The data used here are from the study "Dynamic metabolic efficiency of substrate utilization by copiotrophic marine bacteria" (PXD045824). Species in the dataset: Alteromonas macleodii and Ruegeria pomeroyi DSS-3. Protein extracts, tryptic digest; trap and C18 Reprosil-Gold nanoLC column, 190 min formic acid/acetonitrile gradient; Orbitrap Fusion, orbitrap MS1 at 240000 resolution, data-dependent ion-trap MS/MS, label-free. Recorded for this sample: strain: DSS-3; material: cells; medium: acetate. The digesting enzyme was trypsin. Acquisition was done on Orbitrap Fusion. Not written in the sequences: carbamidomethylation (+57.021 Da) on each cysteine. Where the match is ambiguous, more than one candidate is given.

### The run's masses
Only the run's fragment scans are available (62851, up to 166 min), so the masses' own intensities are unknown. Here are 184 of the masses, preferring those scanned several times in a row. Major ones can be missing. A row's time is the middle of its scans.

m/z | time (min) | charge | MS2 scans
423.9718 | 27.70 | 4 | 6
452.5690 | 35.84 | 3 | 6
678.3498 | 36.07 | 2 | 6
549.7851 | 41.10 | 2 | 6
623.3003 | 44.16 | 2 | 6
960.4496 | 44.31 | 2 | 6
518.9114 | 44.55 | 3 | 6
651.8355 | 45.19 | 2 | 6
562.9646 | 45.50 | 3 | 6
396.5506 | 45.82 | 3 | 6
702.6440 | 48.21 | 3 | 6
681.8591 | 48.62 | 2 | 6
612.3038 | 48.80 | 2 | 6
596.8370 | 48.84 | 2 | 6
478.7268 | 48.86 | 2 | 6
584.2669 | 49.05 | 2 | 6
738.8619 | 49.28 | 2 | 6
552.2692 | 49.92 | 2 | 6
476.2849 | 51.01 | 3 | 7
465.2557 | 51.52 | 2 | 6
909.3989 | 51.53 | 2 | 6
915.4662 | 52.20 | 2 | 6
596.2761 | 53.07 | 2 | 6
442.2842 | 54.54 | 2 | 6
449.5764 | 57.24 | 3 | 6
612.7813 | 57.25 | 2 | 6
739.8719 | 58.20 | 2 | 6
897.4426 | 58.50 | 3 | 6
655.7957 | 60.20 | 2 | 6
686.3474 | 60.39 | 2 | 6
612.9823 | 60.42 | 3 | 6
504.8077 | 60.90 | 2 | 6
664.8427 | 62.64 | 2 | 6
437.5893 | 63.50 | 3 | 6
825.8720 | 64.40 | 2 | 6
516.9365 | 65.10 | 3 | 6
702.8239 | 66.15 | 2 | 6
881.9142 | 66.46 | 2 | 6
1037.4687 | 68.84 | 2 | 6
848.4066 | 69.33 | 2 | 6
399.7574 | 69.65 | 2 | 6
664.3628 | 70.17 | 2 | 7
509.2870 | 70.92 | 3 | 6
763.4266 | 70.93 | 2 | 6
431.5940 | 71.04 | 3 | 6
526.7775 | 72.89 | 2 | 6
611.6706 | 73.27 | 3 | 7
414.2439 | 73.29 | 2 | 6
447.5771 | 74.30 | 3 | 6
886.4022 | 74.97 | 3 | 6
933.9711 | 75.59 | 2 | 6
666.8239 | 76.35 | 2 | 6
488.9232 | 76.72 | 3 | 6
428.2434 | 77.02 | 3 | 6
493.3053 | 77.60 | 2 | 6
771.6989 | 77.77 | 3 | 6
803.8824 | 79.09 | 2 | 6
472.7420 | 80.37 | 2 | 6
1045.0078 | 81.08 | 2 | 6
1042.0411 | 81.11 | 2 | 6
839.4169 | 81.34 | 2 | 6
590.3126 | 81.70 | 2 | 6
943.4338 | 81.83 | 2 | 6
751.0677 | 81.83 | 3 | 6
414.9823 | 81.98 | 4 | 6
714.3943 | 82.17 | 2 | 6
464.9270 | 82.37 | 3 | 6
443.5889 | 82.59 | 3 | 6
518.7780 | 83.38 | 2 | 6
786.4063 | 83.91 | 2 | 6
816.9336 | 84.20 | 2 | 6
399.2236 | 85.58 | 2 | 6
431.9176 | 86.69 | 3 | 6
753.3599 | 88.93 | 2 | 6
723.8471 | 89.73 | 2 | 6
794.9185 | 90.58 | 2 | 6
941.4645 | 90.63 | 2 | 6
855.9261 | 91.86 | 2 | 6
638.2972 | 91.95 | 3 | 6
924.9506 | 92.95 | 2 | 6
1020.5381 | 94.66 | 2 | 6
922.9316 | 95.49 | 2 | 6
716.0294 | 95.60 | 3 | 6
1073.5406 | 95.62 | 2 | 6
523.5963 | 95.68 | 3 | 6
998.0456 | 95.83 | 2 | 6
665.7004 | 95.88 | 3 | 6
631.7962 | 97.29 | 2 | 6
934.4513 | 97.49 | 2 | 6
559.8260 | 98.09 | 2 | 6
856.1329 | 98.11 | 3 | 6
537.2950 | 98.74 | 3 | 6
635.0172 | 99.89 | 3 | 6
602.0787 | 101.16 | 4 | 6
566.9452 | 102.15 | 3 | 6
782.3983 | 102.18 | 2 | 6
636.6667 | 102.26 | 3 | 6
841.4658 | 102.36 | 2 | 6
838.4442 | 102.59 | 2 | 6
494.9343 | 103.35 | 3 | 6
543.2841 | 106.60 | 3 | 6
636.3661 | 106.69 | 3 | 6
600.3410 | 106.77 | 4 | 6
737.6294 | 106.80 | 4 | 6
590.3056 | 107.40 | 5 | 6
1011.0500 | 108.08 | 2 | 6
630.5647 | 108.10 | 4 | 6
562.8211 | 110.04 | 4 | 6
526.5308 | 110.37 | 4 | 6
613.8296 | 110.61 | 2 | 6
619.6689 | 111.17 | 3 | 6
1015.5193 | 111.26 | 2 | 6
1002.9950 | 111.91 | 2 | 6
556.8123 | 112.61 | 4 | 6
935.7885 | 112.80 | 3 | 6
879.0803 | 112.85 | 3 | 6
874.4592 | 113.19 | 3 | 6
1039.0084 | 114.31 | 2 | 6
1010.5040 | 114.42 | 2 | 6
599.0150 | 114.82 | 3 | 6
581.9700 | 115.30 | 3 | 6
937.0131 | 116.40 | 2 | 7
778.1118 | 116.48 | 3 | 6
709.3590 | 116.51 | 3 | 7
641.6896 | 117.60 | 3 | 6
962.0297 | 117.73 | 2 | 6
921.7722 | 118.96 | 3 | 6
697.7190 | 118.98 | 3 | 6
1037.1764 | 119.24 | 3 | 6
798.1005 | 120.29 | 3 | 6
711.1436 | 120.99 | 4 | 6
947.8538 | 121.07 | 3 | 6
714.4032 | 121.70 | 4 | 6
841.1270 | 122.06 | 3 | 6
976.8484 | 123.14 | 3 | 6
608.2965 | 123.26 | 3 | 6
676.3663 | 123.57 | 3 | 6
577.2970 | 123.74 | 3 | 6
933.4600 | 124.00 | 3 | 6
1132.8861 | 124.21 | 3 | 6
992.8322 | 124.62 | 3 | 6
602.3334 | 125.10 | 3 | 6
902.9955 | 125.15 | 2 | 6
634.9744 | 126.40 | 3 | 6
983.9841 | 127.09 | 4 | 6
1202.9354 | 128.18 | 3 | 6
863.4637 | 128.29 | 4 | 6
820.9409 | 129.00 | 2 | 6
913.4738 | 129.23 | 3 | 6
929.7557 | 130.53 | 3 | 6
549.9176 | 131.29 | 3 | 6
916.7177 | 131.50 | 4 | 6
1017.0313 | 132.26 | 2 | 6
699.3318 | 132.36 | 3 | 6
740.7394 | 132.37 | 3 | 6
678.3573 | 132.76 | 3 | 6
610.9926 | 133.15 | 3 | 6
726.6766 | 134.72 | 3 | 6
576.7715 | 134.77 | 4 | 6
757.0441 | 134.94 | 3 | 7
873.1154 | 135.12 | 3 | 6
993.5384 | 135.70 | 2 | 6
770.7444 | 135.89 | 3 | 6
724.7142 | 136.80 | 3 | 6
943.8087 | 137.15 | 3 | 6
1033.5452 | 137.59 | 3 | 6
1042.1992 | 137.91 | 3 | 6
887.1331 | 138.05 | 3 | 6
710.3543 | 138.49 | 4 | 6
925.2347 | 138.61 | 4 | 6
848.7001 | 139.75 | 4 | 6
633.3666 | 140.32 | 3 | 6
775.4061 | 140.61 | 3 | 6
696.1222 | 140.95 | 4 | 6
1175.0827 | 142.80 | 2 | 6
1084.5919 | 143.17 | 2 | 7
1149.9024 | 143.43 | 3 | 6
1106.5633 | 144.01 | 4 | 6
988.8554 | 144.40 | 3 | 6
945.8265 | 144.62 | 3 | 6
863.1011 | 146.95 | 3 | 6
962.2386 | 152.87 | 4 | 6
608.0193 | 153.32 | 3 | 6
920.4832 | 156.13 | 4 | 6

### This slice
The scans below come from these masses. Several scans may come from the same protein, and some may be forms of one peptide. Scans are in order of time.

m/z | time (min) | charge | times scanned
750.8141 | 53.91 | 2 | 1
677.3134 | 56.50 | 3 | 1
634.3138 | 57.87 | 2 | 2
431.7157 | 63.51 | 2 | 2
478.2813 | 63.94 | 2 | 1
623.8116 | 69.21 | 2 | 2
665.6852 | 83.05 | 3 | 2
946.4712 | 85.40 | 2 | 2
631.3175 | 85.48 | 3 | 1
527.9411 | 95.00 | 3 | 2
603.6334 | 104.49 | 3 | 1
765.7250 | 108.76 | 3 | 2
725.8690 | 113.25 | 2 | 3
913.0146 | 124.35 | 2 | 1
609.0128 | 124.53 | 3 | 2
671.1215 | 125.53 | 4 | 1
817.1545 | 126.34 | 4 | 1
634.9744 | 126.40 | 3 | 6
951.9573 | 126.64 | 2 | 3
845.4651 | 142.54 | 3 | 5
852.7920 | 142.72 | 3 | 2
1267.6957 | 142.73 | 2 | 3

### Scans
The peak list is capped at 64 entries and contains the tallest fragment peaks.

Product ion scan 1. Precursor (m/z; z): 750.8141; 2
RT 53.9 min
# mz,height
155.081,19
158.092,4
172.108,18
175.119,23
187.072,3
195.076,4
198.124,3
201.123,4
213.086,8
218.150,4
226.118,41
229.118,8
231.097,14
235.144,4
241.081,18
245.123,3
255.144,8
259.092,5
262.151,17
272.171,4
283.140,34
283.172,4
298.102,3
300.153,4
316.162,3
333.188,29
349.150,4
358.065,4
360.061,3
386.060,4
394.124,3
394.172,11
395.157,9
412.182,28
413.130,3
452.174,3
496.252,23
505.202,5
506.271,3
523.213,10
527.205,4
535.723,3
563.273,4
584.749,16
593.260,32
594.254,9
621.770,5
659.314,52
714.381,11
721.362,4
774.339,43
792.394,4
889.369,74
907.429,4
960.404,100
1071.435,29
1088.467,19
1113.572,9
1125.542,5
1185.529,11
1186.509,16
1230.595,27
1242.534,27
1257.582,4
Explained peaks:
175.119 y1+
262.151 y2+
333.188 y3+
496.252 y4+
659.314 y5+
774.339 y6+
889.369 y7+
960.404 y8+
1088.467 y9+
593.260 y10++
1242.534 y11+
621.770 y11++
259.092 b2+
158.092 y1-NH3+
245.123 y2-NH3+
316.162 y3-NH3+
1071.435 y9-NH3+
584.749 y10-NH3++
241.081 b2-H2O+
298.102 b3-H2O+
395.157 b4-H2O+
523.213 b5-H2O+
594.254 b6-H2O+
231.097 a2+
155.081 GP internal
187.072 EG internal
198.124 PQ-CO internal
226.118 PQ internal
283.140 GPQ internal
394.124 DDY internal
412.182 EGPQ internal
527.205 PQADD internal
Interpretation: EEGPQADDYYASR
Assignment confidence: near certain
From: Pyridoxine/pyridoxamine 5'-phosphate oxidase (pdxH, Q5LRI7)

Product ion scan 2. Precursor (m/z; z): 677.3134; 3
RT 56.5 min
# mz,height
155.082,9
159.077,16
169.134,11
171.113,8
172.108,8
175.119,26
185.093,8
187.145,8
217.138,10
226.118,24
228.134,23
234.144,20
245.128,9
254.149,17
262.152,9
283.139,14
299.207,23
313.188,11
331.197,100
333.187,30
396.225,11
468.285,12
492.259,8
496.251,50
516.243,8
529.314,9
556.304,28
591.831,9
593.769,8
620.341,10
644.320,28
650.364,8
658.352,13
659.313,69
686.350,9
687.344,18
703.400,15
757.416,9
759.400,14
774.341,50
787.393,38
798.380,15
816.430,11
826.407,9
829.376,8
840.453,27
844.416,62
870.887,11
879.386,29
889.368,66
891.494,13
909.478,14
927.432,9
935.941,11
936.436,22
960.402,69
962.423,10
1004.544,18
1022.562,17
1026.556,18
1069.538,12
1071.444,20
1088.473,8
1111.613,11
Explained peaks:
175.119 y1+
262.152 y2+
333.187 y3+
496.251 y4+
659.313 y5+
774.341 y6+
889.368 y7+
960.402 y8+
1088.473 y9+
879.386 y15++
935.941 y16++
159.077 b2+
529.314 b5+
658.352 b6+
787.393 b7+
844.416 b8+
1069.538 b10+
245.128 y2-NH3+
1071.444 y9-NH3+
870.887 y15-NH3++
254.149 b3-H2O+
826.407 b8-H2O+
759.400 a7+
155.082 GP internal
226.118 PQ internal
283.139 GPQ internal
516.243 TREE internal
936.436 y16++ M+1
Interpretation: GTITREEGPQADDYYASR picked at isotope +1
Assignment confidence: near certain
From: Pyridoxine/pyridoxamine 5'-phosphate oxidase (pdxH, Q5LRI7)

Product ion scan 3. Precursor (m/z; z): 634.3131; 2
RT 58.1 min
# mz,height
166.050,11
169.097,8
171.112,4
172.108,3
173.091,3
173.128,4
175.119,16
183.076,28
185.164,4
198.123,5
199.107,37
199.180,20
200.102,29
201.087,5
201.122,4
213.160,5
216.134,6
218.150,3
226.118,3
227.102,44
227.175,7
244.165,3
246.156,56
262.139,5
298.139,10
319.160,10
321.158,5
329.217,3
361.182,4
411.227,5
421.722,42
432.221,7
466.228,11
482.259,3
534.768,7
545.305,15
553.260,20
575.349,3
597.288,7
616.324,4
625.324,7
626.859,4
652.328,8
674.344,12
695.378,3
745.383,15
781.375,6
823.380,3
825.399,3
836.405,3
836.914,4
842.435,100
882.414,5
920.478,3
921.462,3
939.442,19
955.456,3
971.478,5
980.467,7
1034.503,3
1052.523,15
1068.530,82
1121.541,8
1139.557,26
Explained peaks:
175.119 y1+
246.156 y2+
361.182 y3+
432.221 y4+
545.305 y5+
674.344 y6+
745.383 y7+
842.435 y8+
421.722 y8++
971.478 y9+
1068.530 y10+
534.768 y10++
200.102 b2+
183.076 b2-NH3+
172.108 a2+
169.097 PA internal
173.091 AE-CO internal
198.123 QP-CO internal
199.107 PE-CO internal
201.087 AE internal
226.118 QP internal
227.102 PE internal
298.139 EPA internal
482.259 PAELA internal
597.288 PAELAD internal
Interpretation: AQPEPAELADAR
Assignment confidence: very likely
From: Phosphatidate cytidylyltransferase (SPO1674, Q5LSU2)
Probable co-eluting peptide: KSLGTEVSFGDK (2+), giving b2+ 216.134, y2+ 262.139, y3+ 319.160, b3+ 329.217, y4+ 466.228, y5+ 553.260, y6+ 652.328, y7+ 781.375, y8+ 882.414, y9+ 939.442, y10+ 1052.523, b11+ 1121.541, y11+ 1139.557

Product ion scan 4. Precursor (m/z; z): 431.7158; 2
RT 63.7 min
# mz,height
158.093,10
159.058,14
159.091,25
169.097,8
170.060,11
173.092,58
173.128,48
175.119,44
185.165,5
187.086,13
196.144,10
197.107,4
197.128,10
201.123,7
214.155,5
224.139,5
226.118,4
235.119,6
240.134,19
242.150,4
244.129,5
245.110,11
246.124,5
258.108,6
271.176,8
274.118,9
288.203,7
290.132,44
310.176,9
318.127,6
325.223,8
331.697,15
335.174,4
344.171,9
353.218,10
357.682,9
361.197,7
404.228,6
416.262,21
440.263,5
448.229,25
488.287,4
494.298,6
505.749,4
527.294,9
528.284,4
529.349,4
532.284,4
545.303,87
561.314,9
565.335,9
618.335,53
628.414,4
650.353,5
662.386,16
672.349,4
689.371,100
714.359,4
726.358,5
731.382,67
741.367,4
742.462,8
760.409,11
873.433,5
Explained peaks: -
Interpretation: unassigned
Seems to contain ions of: TAAGLSWR (2+), giving b2+ 173.092, y1+ 175.119, b3+ 244.129, y2+ 361.197, y3+ 448.229, y4+ 561.314, y5+ 618.335, y6+ 689.371, y7+ 760.409

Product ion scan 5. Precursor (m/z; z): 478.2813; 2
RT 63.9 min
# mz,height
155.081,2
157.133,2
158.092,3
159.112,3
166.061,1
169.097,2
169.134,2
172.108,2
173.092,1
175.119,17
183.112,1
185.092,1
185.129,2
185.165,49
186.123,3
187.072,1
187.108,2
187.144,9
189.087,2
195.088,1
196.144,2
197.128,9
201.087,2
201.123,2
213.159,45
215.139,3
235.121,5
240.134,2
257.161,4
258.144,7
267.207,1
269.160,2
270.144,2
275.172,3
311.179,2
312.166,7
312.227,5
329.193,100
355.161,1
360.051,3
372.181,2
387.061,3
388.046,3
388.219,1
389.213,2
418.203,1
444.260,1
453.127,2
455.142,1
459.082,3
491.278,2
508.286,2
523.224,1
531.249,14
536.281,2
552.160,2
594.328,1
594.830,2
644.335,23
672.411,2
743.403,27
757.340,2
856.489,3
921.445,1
Explained peaks:
175.119 y1+
329.193 y3+
531.249 y5+
644.335 y6+
743.403 y7+
856.489 y8+
213.159 b2+
312.227 b3+
158.092 y1-NH3+
312.166 y3-NH3+
185.165 a2+
155.081 PG internal
183.112 LS-H2O internal
201.123 LS internal
Interpretation: VLVLSDPGR
Assignment confidence: near certain
From: Gentisate 1,2-dioxygenase (gtdA-1, Q5LM74)

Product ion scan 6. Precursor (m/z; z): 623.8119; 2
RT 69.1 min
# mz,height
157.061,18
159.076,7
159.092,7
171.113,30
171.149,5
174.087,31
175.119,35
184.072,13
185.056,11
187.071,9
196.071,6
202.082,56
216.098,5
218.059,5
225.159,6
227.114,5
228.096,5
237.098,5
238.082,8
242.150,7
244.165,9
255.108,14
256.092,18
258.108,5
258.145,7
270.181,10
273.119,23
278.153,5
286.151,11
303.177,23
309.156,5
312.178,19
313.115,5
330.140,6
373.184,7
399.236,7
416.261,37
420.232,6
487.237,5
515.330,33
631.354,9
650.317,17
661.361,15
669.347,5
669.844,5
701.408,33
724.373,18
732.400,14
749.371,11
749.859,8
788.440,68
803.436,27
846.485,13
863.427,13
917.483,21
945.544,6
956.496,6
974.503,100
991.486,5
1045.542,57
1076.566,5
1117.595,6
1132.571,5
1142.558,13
Explained peaks:
175.119 y1+
303.177 y2+
416.261 y3+
515.330 y4+
701.408 y5+
788.440 y6+
917.483 y7+
974.503 y8+
1045.542 y9+
1132.571 y10+
202.082 b2+
273.119 b3+
330.140 b4+
286.151 y2-NH3+
399.236 y3-NH3+
956.496 y8-H2O+
184.072 b2-H2O+
185.056 b2-NH3+
255.108 b3-H2O+
256.092 b3-NH3+
313.115 b4-NH3+
174.087 a2+
159.076 SA internal
187.071 GE internal
216.098 SAG internal
242.150 IQ internal
258.108 AGE internal
373.184 SWV internal
159.092 imm W
Interpretation: NSAGESWVIQR
Assignment confidence: near certain
From: Pyridoxine/pyridoxamine 5'-phosphate oxidase (pdxH, Q5LRI7)
Probable co-eluting peptide: VAVVCGYGDVGKGSAASLR (3+), giving b2+ 171.113, b3+ 270.181, y7+ 661.361, y10+ 945.544, y12+ 1117.595

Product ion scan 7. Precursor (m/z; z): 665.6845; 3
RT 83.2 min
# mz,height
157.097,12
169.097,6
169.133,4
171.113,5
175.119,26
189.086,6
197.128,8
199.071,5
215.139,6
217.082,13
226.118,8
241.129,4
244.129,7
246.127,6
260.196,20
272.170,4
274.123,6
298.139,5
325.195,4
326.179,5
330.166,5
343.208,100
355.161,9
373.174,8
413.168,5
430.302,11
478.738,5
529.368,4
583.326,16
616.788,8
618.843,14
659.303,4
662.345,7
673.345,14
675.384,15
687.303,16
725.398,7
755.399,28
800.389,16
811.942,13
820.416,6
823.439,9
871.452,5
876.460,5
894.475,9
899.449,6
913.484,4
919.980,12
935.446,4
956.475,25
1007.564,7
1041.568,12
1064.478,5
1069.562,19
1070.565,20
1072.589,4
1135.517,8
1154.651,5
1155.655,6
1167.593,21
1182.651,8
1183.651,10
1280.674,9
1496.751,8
Explained peaks:
175.119 y1+
343.208 y3+
725.398 y7+
583.326 y12++
618.843 y13++
675.384 y14++
755.399 y15++
811.942 y16++
876.460 y17++
919.980 y18++
157.097 b2+
244.129 b3+
373.174 b4+
326.179 y3-NH3+
226.118 b3-H2O+
355.161 b4-H2O+
169.097 PA internal
171.113 AV internal
189.086 SE-CO internal
199.071 SE-H2O internal
217.082 SE internal
246.127 IC-CO internal
274.123 IC internal
330.166 SEI internal
Interpretation: GVSEICLAGAVGRPAVDPAR
Assignment confidence: near certain
From: Phosphatidate cytidylyltransferase (SPO1674, Q5LSU2)
Probable co-eluting peptide: TRDGGAEIVGLLK (2+), giving y2+ 260.196, y4+ 430.302, y5+ 529.368, b7+ 687.303, b8+ 800.389, b10+ 956.475, b11+ 1069.562, b12+ 1182.651

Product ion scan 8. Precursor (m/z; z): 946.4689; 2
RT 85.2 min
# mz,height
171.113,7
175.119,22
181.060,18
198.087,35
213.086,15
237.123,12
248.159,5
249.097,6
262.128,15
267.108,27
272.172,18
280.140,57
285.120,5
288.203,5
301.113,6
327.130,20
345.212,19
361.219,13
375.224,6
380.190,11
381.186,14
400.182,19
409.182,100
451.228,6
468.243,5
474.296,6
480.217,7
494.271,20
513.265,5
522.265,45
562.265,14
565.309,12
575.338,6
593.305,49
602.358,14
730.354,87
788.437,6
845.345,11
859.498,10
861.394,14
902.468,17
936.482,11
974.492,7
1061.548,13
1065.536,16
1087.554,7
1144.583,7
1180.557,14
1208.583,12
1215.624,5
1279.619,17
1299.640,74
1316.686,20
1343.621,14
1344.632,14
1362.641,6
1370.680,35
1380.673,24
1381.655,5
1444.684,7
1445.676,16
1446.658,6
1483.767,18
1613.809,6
Explained peaks:
248.159 y2+
345.212 y3+
562.265 y5+
730.354 y7+
861.394 y8+
1087.554 y10+
1299.640 y12+
1370.680 y13+
1483.767 y14+
280.140 b3+
409.182 b4+
522.265 b5+
593.305 b6+
262.128 b3-H2O+
1144.583 b11-H2O+
381.186 a4+
494.271 a5+
565.309 a6+
213.086 PD internal
249.097 HE-H2O internal
267.108 HE internal
380.190 HEI internal
451.228 AHEI internal
Interpretation: AAHEIAPDLLMPAGCPTK
Assignment confidence: near certain
From: Phosphatidate cytidylyltransferase (SPO1674, Q5LSU2)

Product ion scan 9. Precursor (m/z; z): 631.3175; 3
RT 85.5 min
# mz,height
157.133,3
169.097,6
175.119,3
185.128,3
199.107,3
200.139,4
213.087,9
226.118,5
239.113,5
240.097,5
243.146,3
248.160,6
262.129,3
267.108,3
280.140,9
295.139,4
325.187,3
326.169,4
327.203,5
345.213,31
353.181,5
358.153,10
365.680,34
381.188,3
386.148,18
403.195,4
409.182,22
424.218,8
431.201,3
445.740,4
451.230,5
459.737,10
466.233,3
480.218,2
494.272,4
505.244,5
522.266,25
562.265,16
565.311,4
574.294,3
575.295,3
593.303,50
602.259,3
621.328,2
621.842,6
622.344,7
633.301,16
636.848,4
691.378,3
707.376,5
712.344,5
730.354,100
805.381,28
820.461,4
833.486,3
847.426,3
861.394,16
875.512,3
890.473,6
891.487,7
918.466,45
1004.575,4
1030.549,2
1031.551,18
Same neutral mass as scan 8, in a different charge state and at about the same time. Shared peaks include that scan's b4+, b5+, b6+, y2+, y3+, y5+, y7+ and y8+.
Explained peaks:
248.160 y2+
345.213 y3+
505.244 y4+
562.265 y5+
633.301 y6+
730.354 y7+
365.680 y7++
861.394 y8+
431.201 y8++
280.140 b3+
409.182 b4+
522.266 b5+
593.303 b6+
805.381 b8+
403.195 b8++
918.466 b9+
459.737 b9++
1031.551 b10+
327.203 y3-H2O+
712.344 y7-H2O+
262.129 b3-H2O+
575.295 b6-H2O+
381.188 a4+
494.272 a5+
565.311 a6+
890.473 a9+
157.133 IA-CO internal
169.097 AP internal
185.128 IA internal
199.107 PT internal
213.087 PD internal
226.118 PAG internal
239.113 HE-CO internal
267.108 HE internal
326.169 PDL internal
386.148 PAGC internal
451.230 AHEI internal
Interpretation: AAHEIAPDLLMPAGCPTK
Assignment confidence: near certain
From: Phosphatidate cytidylyltransferase (SPO1674, Q5LSU2)

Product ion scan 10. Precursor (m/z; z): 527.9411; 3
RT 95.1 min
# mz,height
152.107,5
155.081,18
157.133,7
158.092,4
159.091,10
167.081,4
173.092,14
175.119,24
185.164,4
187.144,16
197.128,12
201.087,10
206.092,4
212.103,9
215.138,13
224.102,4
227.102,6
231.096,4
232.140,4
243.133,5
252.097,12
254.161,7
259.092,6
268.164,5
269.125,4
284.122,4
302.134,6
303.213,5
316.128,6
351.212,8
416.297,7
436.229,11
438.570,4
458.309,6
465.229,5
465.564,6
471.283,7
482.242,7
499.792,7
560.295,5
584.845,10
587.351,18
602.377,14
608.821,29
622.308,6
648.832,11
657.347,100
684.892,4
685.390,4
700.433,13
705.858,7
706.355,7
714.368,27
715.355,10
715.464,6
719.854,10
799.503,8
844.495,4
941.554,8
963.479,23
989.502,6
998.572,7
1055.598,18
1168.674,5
Explained peaks:
175.119 y1+
436.229 y4+
622.308 y5+
963.479 y8+
482.242 y8++
560.295 y9++
608.821 y10++
657.347 y11++
438.570 y11+++
714.368 y12++
155.081 b2+
269.125 b3+
158.092 y1-NH3+
648.832 y11-NH3++
705.858 y12-NH3++
252.097 b3-NH3+
212.103 PN internal
254.161 PR internal
351.212 PPR internal
159.091 imm W
706.355 y12-NH3++ M+1
Interpretation: GPNPPRPPFWGGFR
Assignment confidence: near certain
From: Pyridoxine/pyridoxamine 5'-phosphate oxidase (pdxH, Q5LRI7)

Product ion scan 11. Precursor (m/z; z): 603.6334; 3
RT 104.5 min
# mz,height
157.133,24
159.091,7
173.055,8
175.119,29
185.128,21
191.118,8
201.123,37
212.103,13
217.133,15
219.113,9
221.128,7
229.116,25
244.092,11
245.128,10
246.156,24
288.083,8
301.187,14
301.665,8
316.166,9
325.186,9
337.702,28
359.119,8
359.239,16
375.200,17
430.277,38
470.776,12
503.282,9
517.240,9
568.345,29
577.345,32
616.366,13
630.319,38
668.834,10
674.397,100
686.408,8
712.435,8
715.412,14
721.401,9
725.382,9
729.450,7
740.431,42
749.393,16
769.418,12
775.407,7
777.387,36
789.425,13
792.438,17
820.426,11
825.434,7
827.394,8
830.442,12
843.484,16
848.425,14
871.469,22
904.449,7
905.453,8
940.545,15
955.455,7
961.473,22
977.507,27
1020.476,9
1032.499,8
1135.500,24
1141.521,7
Explained peaks:
175.119 y1+
246.156 y2+
359.239 y3+
430.277 y4+
577.345 y5+
674.397 y6+
337.702 y6++
789.425 y7+
904.449 y8+
961.473 y9+
517.240 b5+
630.319 b6+
777.387 b7+
848.425 b8+
905.453 b9+
1020.476 b10+
1135.500 b11+
749.393 a7+
820.426 a8+
157.133 AI-CO internal
173.055 GD internal
185.128 AI internal
191.118 FA-CO internal
217.133 PF-CO internal
219.113 FA internal
244.092 AGD internal
245.128 PF internal
288.083 GDD internal
316.166 PFA internal
359.119 AGDD internal
Interpretation: SDRTGIFAGDDPFAIAR
Assignment confidence: near certain
From: Pyridoxine/pyridoxamine 5'-phosphate oxidase (pdxH, Q5LRI7)
Probable co-eluting peptide: VEFDFPGIGPK (2+), giving b2+ 229.116, y3+ 301.187, y6+ 568.345, y7+ 715.412, y8+ 830.442, y9+ 977.507

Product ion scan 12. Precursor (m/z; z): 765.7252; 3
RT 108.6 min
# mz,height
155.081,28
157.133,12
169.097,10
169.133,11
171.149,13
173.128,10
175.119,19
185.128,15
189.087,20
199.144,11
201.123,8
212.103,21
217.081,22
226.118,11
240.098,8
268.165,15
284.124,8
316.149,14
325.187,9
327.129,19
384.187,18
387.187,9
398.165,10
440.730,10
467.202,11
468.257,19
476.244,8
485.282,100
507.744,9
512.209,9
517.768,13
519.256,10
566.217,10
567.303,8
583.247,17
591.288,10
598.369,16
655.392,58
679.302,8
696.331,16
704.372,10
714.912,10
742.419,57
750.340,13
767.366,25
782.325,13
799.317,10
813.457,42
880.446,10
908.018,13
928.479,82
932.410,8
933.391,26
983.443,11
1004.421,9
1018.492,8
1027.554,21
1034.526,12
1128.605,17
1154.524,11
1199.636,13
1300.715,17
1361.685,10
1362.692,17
Explained peaks:
175.119 y1+
485.282 y4+
598.369 y5+
655.392 y6+
742.419 y7+
813.457 y8+
928.479 y9+
1027.554 y10+
1128.605 y11+
1199.636 y12+
217.081 b2+
799.317 b8+
983.443 b10+
468.257 y4-NH3+
189.087 a2+
157.133 AI-CO internal
173.128 TV-CO internal
185.128 AI internal
201.123 TV internal
212.103 PN internal
268.165 GLP internal
316.149 TVD internal
325.187 LPN internal
327.129 PND internal
387.187 ATVD internal
398.165 PNDA internal
512.209 PNDAN internal
583.247 PNDANA internal
Interpretation: SEPNDANAIALATVDASGLPNVR
Assignment confidence: near certain
From: Pyridoxine/pyridoxamine 5'-phosphate oxidase (pdxH, Q5LRI7)

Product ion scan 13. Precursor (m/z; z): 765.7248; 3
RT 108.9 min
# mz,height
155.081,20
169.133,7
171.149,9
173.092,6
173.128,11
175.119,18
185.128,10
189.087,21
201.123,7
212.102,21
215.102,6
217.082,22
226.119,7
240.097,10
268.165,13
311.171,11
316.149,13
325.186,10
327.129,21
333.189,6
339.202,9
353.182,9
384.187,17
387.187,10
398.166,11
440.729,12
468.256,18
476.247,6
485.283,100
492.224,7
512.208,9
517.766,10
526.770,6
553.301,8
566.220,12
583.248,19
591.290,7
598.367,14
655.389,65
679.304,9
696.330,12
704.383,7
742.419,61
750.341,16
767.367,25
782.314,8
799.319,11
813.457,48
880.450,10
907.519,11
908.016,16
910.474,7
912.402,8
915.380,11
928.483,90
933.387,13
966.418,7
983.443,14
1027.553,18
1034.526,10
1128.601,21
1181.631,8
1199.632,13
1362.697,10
The same precursor as scan 12 and at about the same time. The peaks in common include that scan's y5+, y6+, y7+, y8+, y9+, y10+, y11+ and y12+.
Explained peaks:
175.119 y1+
485.283 y4+
598.367 y5+
655.389 y6+
742.419 y7+
813.457 y8+
928.483 y9+
1027.553 y10+
1128.601 y11+
1199.632 y12+
217.082 b2+
799.319 b8+
912.402 b9+
983.443 b10+
468.256 y4-NH3+
910.474 y9-H2O+
1181.631 y12-H2O+
966.418 b10-NH3+
189.087 a2+
155.081 AT-H2O internal
173.092 AT internal
173.128 TV-CO internal
185.128 AI internal
201.123 TV internal
212.102 PN internal
215.102 VD internal
268.165 GLP internal
311.171 PNV internal
316.149 TVD internal
325.186 LPN internal
327.129 PND internal
387.187 ATVD internal
398.166 PNDA internal
512.208 PNDAN internal
583.248 PNDANA internal
Interpretation: SEPNDANAIALATVDASGLPNVR
Assignment confidence: near certain
From: Pyridoxine/pyridoxamine 5'-phosphate oxidase (pdxH, Q5LRI7)

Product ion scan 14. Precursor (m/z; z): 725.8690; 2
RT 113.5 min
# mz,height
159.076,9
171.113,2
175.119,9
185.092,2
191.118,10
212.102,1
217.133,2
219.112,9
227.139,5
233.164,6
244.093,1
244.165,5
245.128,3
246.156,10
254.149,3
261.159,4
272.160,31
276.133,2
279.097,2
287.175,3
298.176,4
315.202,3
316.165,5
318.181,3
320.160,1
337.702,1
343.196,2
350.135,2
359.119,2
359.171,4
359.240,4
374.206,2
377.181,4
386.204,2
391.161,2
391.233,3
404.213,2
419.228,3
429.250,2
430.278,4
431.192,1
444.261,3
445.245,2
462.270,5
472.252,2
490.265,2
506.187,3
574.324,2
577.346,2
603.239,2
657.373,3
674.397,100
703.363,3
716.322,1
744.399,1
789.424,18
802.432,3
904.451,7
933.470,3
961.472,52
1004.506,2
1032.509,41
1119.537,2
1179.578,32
Relative to scan 11, this peptide measures about 358.15 Da lighter. The peaks in common include that scan's y2+, y3+, y4+, y5+, y6+, y7+, y8+ and y9+. Shifted by that mass: that scan's b6+ to 272.160 (b3+ here), b7+ to 419.228 (b4+ here), b8+ to 490.265 (b5+ here).
Explained peaks:
175.119 y1+
246.156 y2+
359.240 y3+
430.278 y4+
577.346 y5+
674.397 y6+
789.424 y7+
904.451 y8+
961.472 y9+
1032.509 y10+
1179.578 y11+
159.076 b2+
272.160 b3+
419.228 b4+
490.265 b5+
657.373 y6-NH3+
254.149 b3-H2O+
472.252 b5-H2O+
244.165 a3+
391.233 a4+
462.270 a5+
171.113 GI internal
191.118 FA-CO internal
217.133 PF-CO internal
219.112 FA internal
233.164 IF-CO internal
244.093 AGD internal
245.128 PF internal
261.159 IF internal
276.133 FAG internal
316.165 PFA internal
318.181 GIF internal
359.119 AGDD internal
391.161 FAGD internal
429.250 PFAI internal
431.192 DPFA internal
Interpretation: TGIFAGDDPFAIAR
Assignment confidence: near certain
From: Pyridoxine/pyridoxamine 5'-phosphate oxidase (pdxH, Q5LRI7)

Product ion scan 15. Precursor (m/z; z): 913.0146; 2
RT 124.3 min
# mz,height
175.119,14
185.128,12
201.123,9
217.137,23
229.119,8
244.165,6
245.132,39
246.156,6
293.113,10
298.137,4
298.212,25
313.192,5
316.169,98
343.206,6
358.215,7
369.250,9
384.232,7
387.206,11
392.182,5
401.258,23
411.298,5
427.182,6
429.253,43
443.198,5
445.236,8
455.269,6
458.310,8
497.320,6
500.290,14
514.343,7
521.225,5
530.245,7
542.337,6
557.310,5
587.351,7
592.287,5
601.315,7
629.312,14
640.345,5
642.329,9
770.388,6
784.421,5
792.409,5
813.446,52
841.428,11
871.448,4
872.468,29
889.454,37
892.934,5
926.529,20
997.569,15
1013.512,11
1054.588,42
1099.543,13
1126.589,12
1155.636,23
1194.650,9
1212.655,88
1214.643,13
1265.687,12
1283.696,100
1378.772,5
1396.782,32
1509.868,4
Explained peaks:
175.119 y1+
246.156 y2+
458.310 y4+
587.351 y5+
813.446 y7+
926.529 y8+
997.569 y9+
1054.588 y10+
1155.636 y11+
1212.655 y12+
1283.696 y13+
1396.782 y14+
1509.868 y15+
245.132 b2+
316.169 b3+
429.253 b4+
542.337 b5+
1194.650 y12-H2O+
1265.687 y13-H2O+
1378.772 y14-H2O+
217.137 a2+
401.258 a4+
514.343 a5+
185.128 LA internal
298.212 LAL internal
369.250 ALIA internal
411.298 LALI internal
Interpretation: MLALIAGTGALPEELVAR
Assignment confidence: near certain
From: Phosphatidate cytidylyltransferase (SPO1674, Q5LSU2)
Probable co-eluting peptide: AGIDKAEVSETILGQVLTAAQGQNPAR (3+), giving y3+ 343.206, y6+ 642.329, y7+ 770.388, b8+ 784.421, y8+ 841.428, b9+ 871.448, y10+ 1013.512, y11+ 1126.589

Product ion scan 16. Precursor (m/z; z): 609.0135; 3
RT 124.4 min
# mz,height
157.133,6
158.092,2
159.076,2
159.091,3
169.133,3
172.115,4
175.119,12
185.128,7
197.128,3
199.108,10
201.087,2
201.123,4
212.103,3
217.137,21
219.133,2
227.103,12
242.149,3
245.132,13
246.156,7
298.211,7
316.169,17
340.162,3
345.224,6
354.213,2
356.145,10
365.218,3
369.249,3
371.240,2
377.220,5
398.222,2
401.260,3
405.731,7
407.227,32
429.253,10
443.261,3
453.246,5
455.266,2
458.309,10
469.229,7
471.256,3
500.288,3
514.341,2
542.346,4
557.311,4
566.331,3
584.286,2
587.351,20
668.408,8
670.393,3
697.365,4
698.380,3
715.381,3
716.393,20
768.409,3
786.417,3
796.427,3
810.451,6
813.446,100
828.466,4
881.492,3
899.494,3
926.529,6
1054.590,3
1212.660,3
The same neutral mass as scan 15, at another charge and at about the same time. The peaks in common include scan 15's y1+, y2+, y4+, y5+, y7+, y8+, y10+ and y12+.
Explained peaks:
175.119 y1+
246.156 y2+
345.224 y3+
458.309 y4+
587.351 y5+
716.393 y6+
813.446 y7+
407.227 y7++
926.529 y8+
1054.590 y10+
1212.660 y12+
245.132 b2+
316.169 b3+
429.253 b4+
670.393 b7+
828.466 b9+
899.494 b10+
158.092 y1-NH3+
698.380 y6-H2O+
796.427 y7-NH3+
398.222 y7-H2O++
810.451 b9-H2O+
881.492 b10-H2O+
217.137 a2+
401.260 a4+
157.133 LA-CO internal
159.076 GT internal
185.128 LA internal
199.108 PE-CO internal
227.103 PE internal
242.149 IAG internal
298.211 LAL internal
356.145 PEE internal
369.249 ALIA internal
469.229 LPEE internal
Interpretation: MLALIAGTGALPEELVAR
Assignment confidence: near certain
From: Phosphatidate cytidylyltransferase (SPO1674, Q5LSU2)

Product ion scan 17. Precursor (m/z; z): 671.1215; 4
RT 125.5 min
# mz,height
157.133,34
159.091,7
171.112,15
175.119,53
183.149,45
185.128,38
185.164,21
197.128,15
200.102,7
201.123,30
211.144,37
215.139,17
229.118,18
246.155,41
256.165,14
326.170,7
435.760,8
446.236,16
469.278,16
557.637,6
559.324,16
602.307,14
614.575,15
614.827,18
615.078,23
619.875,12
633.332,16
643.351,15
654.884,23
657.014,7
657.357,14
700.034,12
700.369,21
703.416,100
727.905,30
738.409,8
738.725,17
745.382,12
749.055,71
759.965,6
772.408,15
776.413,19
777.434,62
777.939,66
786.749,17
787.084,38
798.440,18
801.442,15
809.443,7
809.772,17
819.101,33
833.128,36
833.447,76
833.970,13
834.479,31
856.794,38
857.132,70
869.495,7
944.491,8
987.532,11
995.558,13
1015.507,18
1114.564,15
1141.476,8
Explained peaks: -
Interpretation: no confident match

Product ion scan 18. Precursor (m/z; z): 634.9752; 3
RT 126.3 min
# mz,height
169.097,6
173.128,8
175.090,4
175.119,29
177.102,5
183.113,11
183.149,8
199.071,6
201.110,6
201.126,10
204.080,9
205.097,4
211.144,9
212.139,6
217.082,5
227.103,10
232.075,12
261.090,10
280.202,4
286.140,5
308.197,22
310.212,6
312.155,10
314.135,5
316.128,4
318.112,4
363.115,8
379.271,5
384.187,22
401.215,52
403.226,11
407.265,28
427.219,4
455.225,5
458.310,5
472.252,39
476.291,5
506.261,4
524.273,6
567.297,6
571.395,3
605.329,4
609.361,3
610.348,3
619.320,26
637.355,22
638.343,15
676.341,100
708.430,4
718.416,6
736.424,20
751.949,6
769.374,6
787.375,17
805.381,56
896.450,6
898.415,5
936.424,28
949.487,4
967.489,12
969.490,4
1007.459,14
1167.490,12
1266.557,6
Explained peaks:
175.119 y1+
401.215 y3+
201.110 y3++
472.252 y4+
619.320 y5+
676.341 y6+
805.381 y7+
936.424 y8+
1007.459 y9+
1167.490 y10+
1266.557 y11+
787.375 y14++
201.126 b2+
427.219 b4+
524.273 b5+
637.355 b6+
736.424 b7+
896.450 b8+
967.489 b9+
384.187 y3-NH3+
455.225 y4-NH3+
183.113 b2-H2O+
312.155 b3-H2O+
506.261 b5-H2O+
718.416 b7-H2O+
949.487 b9-H2O+
173.128 a2+
609.361 a6+
708.430 a7+
169.097 AP internal
177.102 GF-CO internal
183.149 PL-CO internal
199.071 SE-H2O internal
204.080 CA-CO internal
205.097 GF internal
211.144 PL internal
217.082 SE internal
227.103 EP internal
232.075 CA internal
261.090 ME internal
308.197 PPL internal
310.212 PLV internal
314.135 SEP internal
318.112 MEG internal
363.115 CAM internal
407.265 PPLV internal
567.297 PPLVC internal
Interpretation: LSEPPLVCAMEGFAPER
Assignment confidence: near certain
From: Phosphatidate cytidylyltransferase (SPO1674, Q5LSU2)

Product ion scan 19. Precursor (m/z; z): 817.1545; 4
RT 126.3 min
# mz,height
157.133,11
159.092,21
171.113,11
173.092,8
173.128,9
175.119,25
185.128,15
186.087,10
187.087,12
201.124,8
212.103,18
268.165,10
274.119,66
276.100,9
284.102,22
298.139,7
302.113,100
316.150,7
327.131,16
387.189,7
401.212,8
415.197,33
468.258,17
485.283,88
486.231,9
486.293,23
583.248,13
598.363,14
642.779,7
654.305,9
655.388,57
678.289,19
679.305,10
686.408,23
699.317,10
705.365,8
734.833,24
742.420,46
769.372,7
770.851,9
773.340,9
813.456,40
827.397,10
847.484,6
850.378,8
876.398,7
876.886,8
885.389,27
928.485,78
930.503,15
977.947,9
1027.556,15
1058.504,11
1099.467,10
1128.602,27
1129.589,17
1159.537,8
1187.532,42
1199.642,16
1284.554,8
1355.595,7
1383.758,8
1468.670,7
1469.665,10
Relative to scan 12, this peptide measures about 970.44 Da heavier. The peaks in common include scan 12's y5+, y6+, y7+, y8+, y9+, y10+, y11+ and y12+. Moved by the same mass: scan 12's b2+ to 1187.532 (b10+ here).
Explained peaks:
175.119 y1+
485.283 y4+
598.363 y5+
655.388 y6+
742.420 y7+
813.456 y8+
928.485 y9+
1027.556 y10+
1128.602 y11+
1199.642 y12+
1383.758 y14+
302.113 b2+
415.197 b3+
486.231 b4+
1187.532 b10+
885.389 b16++
468.258 y4-NH3+
284.102 b2-H2O+
274.119 a2+
1159.537 a10+
157.133 LA-CO internal
171.113 GL internal
173.092 AT internal
173.128 TV-CO internal
185.128 LA internal
186.087 AN internal
201.124 TV internal
212.103 PN internal
268.165 GLP internal
298.139 TVD-H2O internal
316.150 TVD internal
327.131 PND internal
387.189 ATVD internal
583.248 PNDANA internal
159.092 imm W
Interpretation: DWLAEAERSEPNDANAIALATVDASGLPNVR
Assignment confidence: near certain
From: Pyridoxine/pyridoxamine 5'-phosphate oxidase (pdxH, Q5LRI7)

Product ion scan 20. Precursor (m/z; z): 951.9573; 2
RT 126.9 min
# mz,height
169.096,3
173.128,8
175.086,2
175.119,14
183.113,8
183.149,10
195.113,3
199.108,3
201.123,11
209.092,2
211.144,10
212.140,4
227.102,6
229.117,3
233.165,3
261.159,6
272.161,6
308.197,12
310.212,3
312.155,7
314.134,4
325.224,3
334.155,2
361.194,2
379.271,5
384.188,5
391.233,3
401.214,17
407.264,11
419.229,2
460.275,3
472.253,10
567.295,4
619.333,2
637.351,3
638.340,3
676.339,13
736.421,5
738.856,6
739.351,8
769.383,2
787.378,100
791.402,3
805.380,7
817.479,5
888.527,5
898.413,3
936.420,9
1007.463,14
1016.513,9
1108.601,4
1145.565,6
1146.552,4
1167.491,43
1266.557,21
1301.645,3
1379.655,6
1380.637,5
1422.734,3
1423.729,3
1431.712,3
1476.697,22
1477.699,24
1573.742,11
Same neutral mass as scan 18, in a different charge state. Recurring here: that scan's y4+, y6+, y7+, y8+, y9+, y10+, y11+ and y14++.
Explained peaks:
175.119 y1+
401.214 y3+
472.253 y4+
676.339 y6+
805.380 y7+
936.420 y8+
1007.463 y9+
1167.491 y10+
1266.557 y11+
1379.655 y12+
1476.697 y13+
738.856 y13++
1573.742 y14+
787.378 y14++
201.123 b2+
637.351 b6+
736.421 b7+
384.188 y3-NH3+
183.113 b2-H2O+
312.155 b3-H2O+
173.128 a2+
169.096 AP internal
183.149 PL-CO internal
195.113 PP internal
199.108 EP-CO internal
209.092 EP-H2O internal
211.144 PL internal
227.102 EP internal
308.197 PPL internal
310.212 PLV internal
314.134 SEP internal
407.264 PPLV internal
567.295 PPLVC internal
739.351 y13++ M+1
1477.699 y13+ M+1
Interpretation: LSEPPLVCAMEGFAPER
Assignment confidence: near certain
From: Phosphatidate cytidylyltransferase (SPO1674, Q5LSU2)

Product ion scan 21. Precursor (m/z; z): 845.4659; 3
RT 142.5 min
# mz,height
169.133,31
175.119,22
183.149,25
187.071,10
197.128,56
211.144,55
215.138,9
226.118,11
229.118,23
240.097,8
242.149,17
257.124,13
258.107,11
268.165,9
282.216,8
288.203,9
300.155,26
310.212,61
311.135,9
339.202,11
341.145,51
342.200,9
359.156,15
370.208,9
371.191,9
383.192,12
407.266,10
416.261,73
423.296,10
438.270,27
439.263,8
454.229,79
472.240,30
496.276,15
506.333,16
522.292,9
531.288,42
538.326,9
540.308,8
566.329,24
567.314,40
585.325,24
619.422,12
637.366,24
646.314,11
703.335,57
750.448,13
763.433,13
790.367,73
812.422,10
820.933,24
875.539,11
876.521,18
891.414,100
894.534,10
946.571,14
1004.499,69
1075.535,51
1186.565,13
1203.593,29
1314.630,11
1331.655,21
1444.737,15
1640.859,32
Explained peaks:
175.119 y1+
288.203 y2+
416.261 y4+
531.288 y5+
646.314 y6+
703.335 y7+
790.367 y8+
891.414 y9+
1004.499 y10+
1075.535 y11+
1203.593 y12+
1331.655 y13+
1444.737 y14+
1640.859 y16+
820.933 y16++
229.118 b2+
300.155 b3+
371.191 b4+
472.240 b5+
585.325 b6+
894.534 b9+
1186.565 y12-NH3+
1314.630 y13-NH3+
812.422 y16-NH3++
454.229 b5-H2O+
567.314 b6-H2O+
876.521 b9-H2O+
169.133 VP-CO internal
183.149 LP-CO internal
187.071 DA internal
197.128 VP internal
211.144 LP internal
215.138 TL internal
242.149 IQ internal
257.124 QQ internal
258.107 DAA internal
310.212 PLV internal
359.156 DAAT internal
370.208 IQQ internal
407.266 PLVP internal
423.296 LPLV internal
438.270 PVIQ internal
506.333 PLVPV internal
566.329 PVIQQ internal
637.366 PVIQQA internal
Interpretation: IDAATLPLVPVIQQALTSGDDGALR
Assignment confidence: near certain
From: Phosphatidate cytidylyltransferase (SPO1674, Q5LSU2)

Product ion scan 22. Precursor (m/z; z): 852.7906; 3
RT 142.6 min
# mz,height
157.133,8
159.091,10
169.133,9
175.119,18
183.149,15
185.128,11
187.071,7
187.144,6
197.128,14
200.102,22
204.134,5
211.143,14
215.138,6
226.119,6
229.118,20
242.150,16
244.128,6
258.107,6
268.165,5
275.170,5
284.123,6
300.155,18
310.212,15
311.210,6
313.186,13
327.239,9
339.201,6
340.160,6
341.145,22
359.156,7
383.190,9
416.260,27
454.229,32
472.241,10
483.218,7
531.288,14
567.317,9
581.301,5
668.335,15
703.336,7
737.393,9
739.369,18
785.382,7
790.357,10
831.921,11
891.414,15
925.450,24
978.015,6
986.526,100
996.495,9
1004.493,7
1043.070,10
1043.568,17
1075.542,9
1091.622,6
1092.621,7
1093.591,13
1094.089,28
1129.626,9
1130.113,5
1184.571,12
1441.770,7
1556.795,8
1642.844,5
Explained peaks: -
Interpretation: none found

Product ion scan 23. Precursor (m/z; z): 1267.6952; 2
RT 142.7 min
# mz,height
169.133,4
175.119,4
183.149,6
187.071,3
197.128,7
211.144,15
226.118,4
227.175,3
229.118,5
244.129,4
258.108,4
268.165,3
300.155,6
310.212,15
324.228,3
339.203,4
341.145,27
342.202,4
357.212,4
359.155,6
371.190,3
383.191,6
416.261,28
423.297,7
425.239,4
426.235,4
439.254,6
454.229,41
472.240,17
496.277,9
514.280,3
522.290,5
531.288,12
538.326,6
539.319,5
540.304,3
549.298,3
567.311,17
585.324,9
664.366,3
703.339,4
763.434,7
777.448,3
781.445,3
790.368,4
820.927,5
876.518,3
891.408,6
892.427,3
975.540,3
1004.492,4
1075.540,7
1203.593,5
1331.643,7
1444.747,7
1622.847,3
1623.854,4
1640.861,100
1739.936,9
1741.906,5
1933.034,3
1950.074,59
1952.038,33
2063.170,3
The same neutral mass as scan 21, in a different charge state and at about the same time. Shared peaks include scan 21's y9+, y10+, y11+, y12+, y13+, y14+, y16+ and y16++.
Explained peaks:
175.119 y1+
416.261 y4+
531.288 y5+
703.339 y7+
790.368 y8+
891.408 y9+
1004.492 y10+
1075.540 y11+
1203.593 y12+
1331.643 y13+
1444.747 y14+
1640.861 y16+
820.927 y16++
1739.936 y17+
1950.074 y19+
975.540 y19++
2063.170 y20+
229.118 b2+
300.155 b3+
371.190 b4+
472.240 b5+
585.324 b6+
1622.847 y16-H2O+
1623.854 y16-NH3+
1933.034 y19-NH3+
454.229 b5-H2O+
567.311 b6-H2O+
664.366 b7-H2O+
777.448 b8-H2O+
876.518 b9-H2O+
169.133 VP-CO internal
183.149 LP-CO internal
187.071 DA internal
197.128 VP internal
211.144 LP internal
226.118 AAT-H2O internal
244.129 AAT internal
258.108 DAA internal
310.212 PLV internal
324.228 LPL internal
357.212 AATL internal
359.155 DAAT internal
423.297 LPLV internal
Interpretation: IDAATLPLVPVIQQALTSGDDGALR
Assignment confidence: near certain
From: Phosphatidate cytidylyltransferase (SPO1674, Q5LSU2)

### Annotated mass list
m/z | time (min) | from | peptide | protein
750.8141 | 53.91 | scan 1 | EEGPQADDYYASR | pdxH
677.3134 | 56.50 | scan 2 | GTITREEGPQADDYYASR picked at isotope +1 | pdxH
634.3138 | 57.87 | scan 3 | AQPEPAELADAR | Phosphatidate cytidylyltransferase (Q5LSU2)
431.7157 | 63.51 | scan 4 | unknown | -
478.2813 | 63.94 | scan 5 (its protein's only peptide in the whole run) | VLVLSDPGR | gtdA-1 (rests on one peptide)
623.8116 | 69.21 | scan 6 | NSAGESWVIQR | pdxH
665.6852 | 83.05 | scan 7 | GVSEICLAGAVGRPAVDPAR | Phosphatidate cytidylyltransferase (Q5LSU2)
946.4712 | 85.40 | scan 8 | AAHEIAPDLLMPAGCPTK | Phosphatidate cytidylyltransferase (Q5LSU2)
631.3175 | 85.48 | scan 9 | AAHEIAPDLLMPAGCPTK | Phosphatidate cytidylyltransferase (Q5LSU2)
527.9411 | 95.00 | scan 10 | GPNPPRPPFWGGFR | pdxH
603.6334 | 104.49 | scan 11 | SDRTGIFAGDDPFAIAR | pdxH
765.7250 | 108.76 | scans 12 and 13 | SEPNDANAIALATVDASGLPNVR | pdxH
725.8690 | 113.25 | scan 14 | TGIFAGDDPFAIAR | pdxH
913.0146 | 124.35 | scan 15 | MLALIAGTGALPEELVAR | Phosphatidate cytidylyltransferase (Q5LSU2)
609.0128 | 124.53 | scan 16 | MLALIAGTGALPEELVAR | Phosphatidate cytidylyltransferase (Q5LSU2)
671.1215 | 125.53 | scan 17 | unknown | -
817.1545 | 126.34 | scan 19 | DWLAEAERSEPNDANAIALATVDASGLPNVR | pdxH
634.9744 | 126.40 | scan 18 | LSEPPLVCAMEGFAPER | Phosphatidate cytidylyltransferase (Q5LSU2)
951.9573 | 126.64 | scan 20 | LSEPPLVCAMEGFAPER | Phosphatidate cytidylyltransferase (Q5LSU2)
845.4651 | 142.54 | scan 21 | IDAATLPLVPVIQQALTSGDDGALR | Phosphatidate cytidylyltransferase (Q5LSU2)
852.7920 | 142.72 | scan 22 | unknown | -
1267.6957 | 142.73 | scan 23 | IDAATLPLVPVIQQALTSGDDGALR | Phosphatidate cytidylyltransferase (Q5LSU2)

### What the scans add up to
- Scans 1, 2, 6, 10, 11, 12, 13, 14 and 19: 8 peptides of Pyridoxine/pyridoxamine 5'-phosphate oxidase (pdxH, Q5LRI7). These scans cover residues 2-49, 98-115, 150-163 and 188-198 of its 201 residues.
- Scans 3, 7, 8, 9, 15, 16, 18, 20, 21 and 23: 6 peptides of Phosphatidate cytidylyltransferase (SPO1674, Q5LSU2). These scans cover residues 1-35, 58-102 and 117-146 of its 264 residues.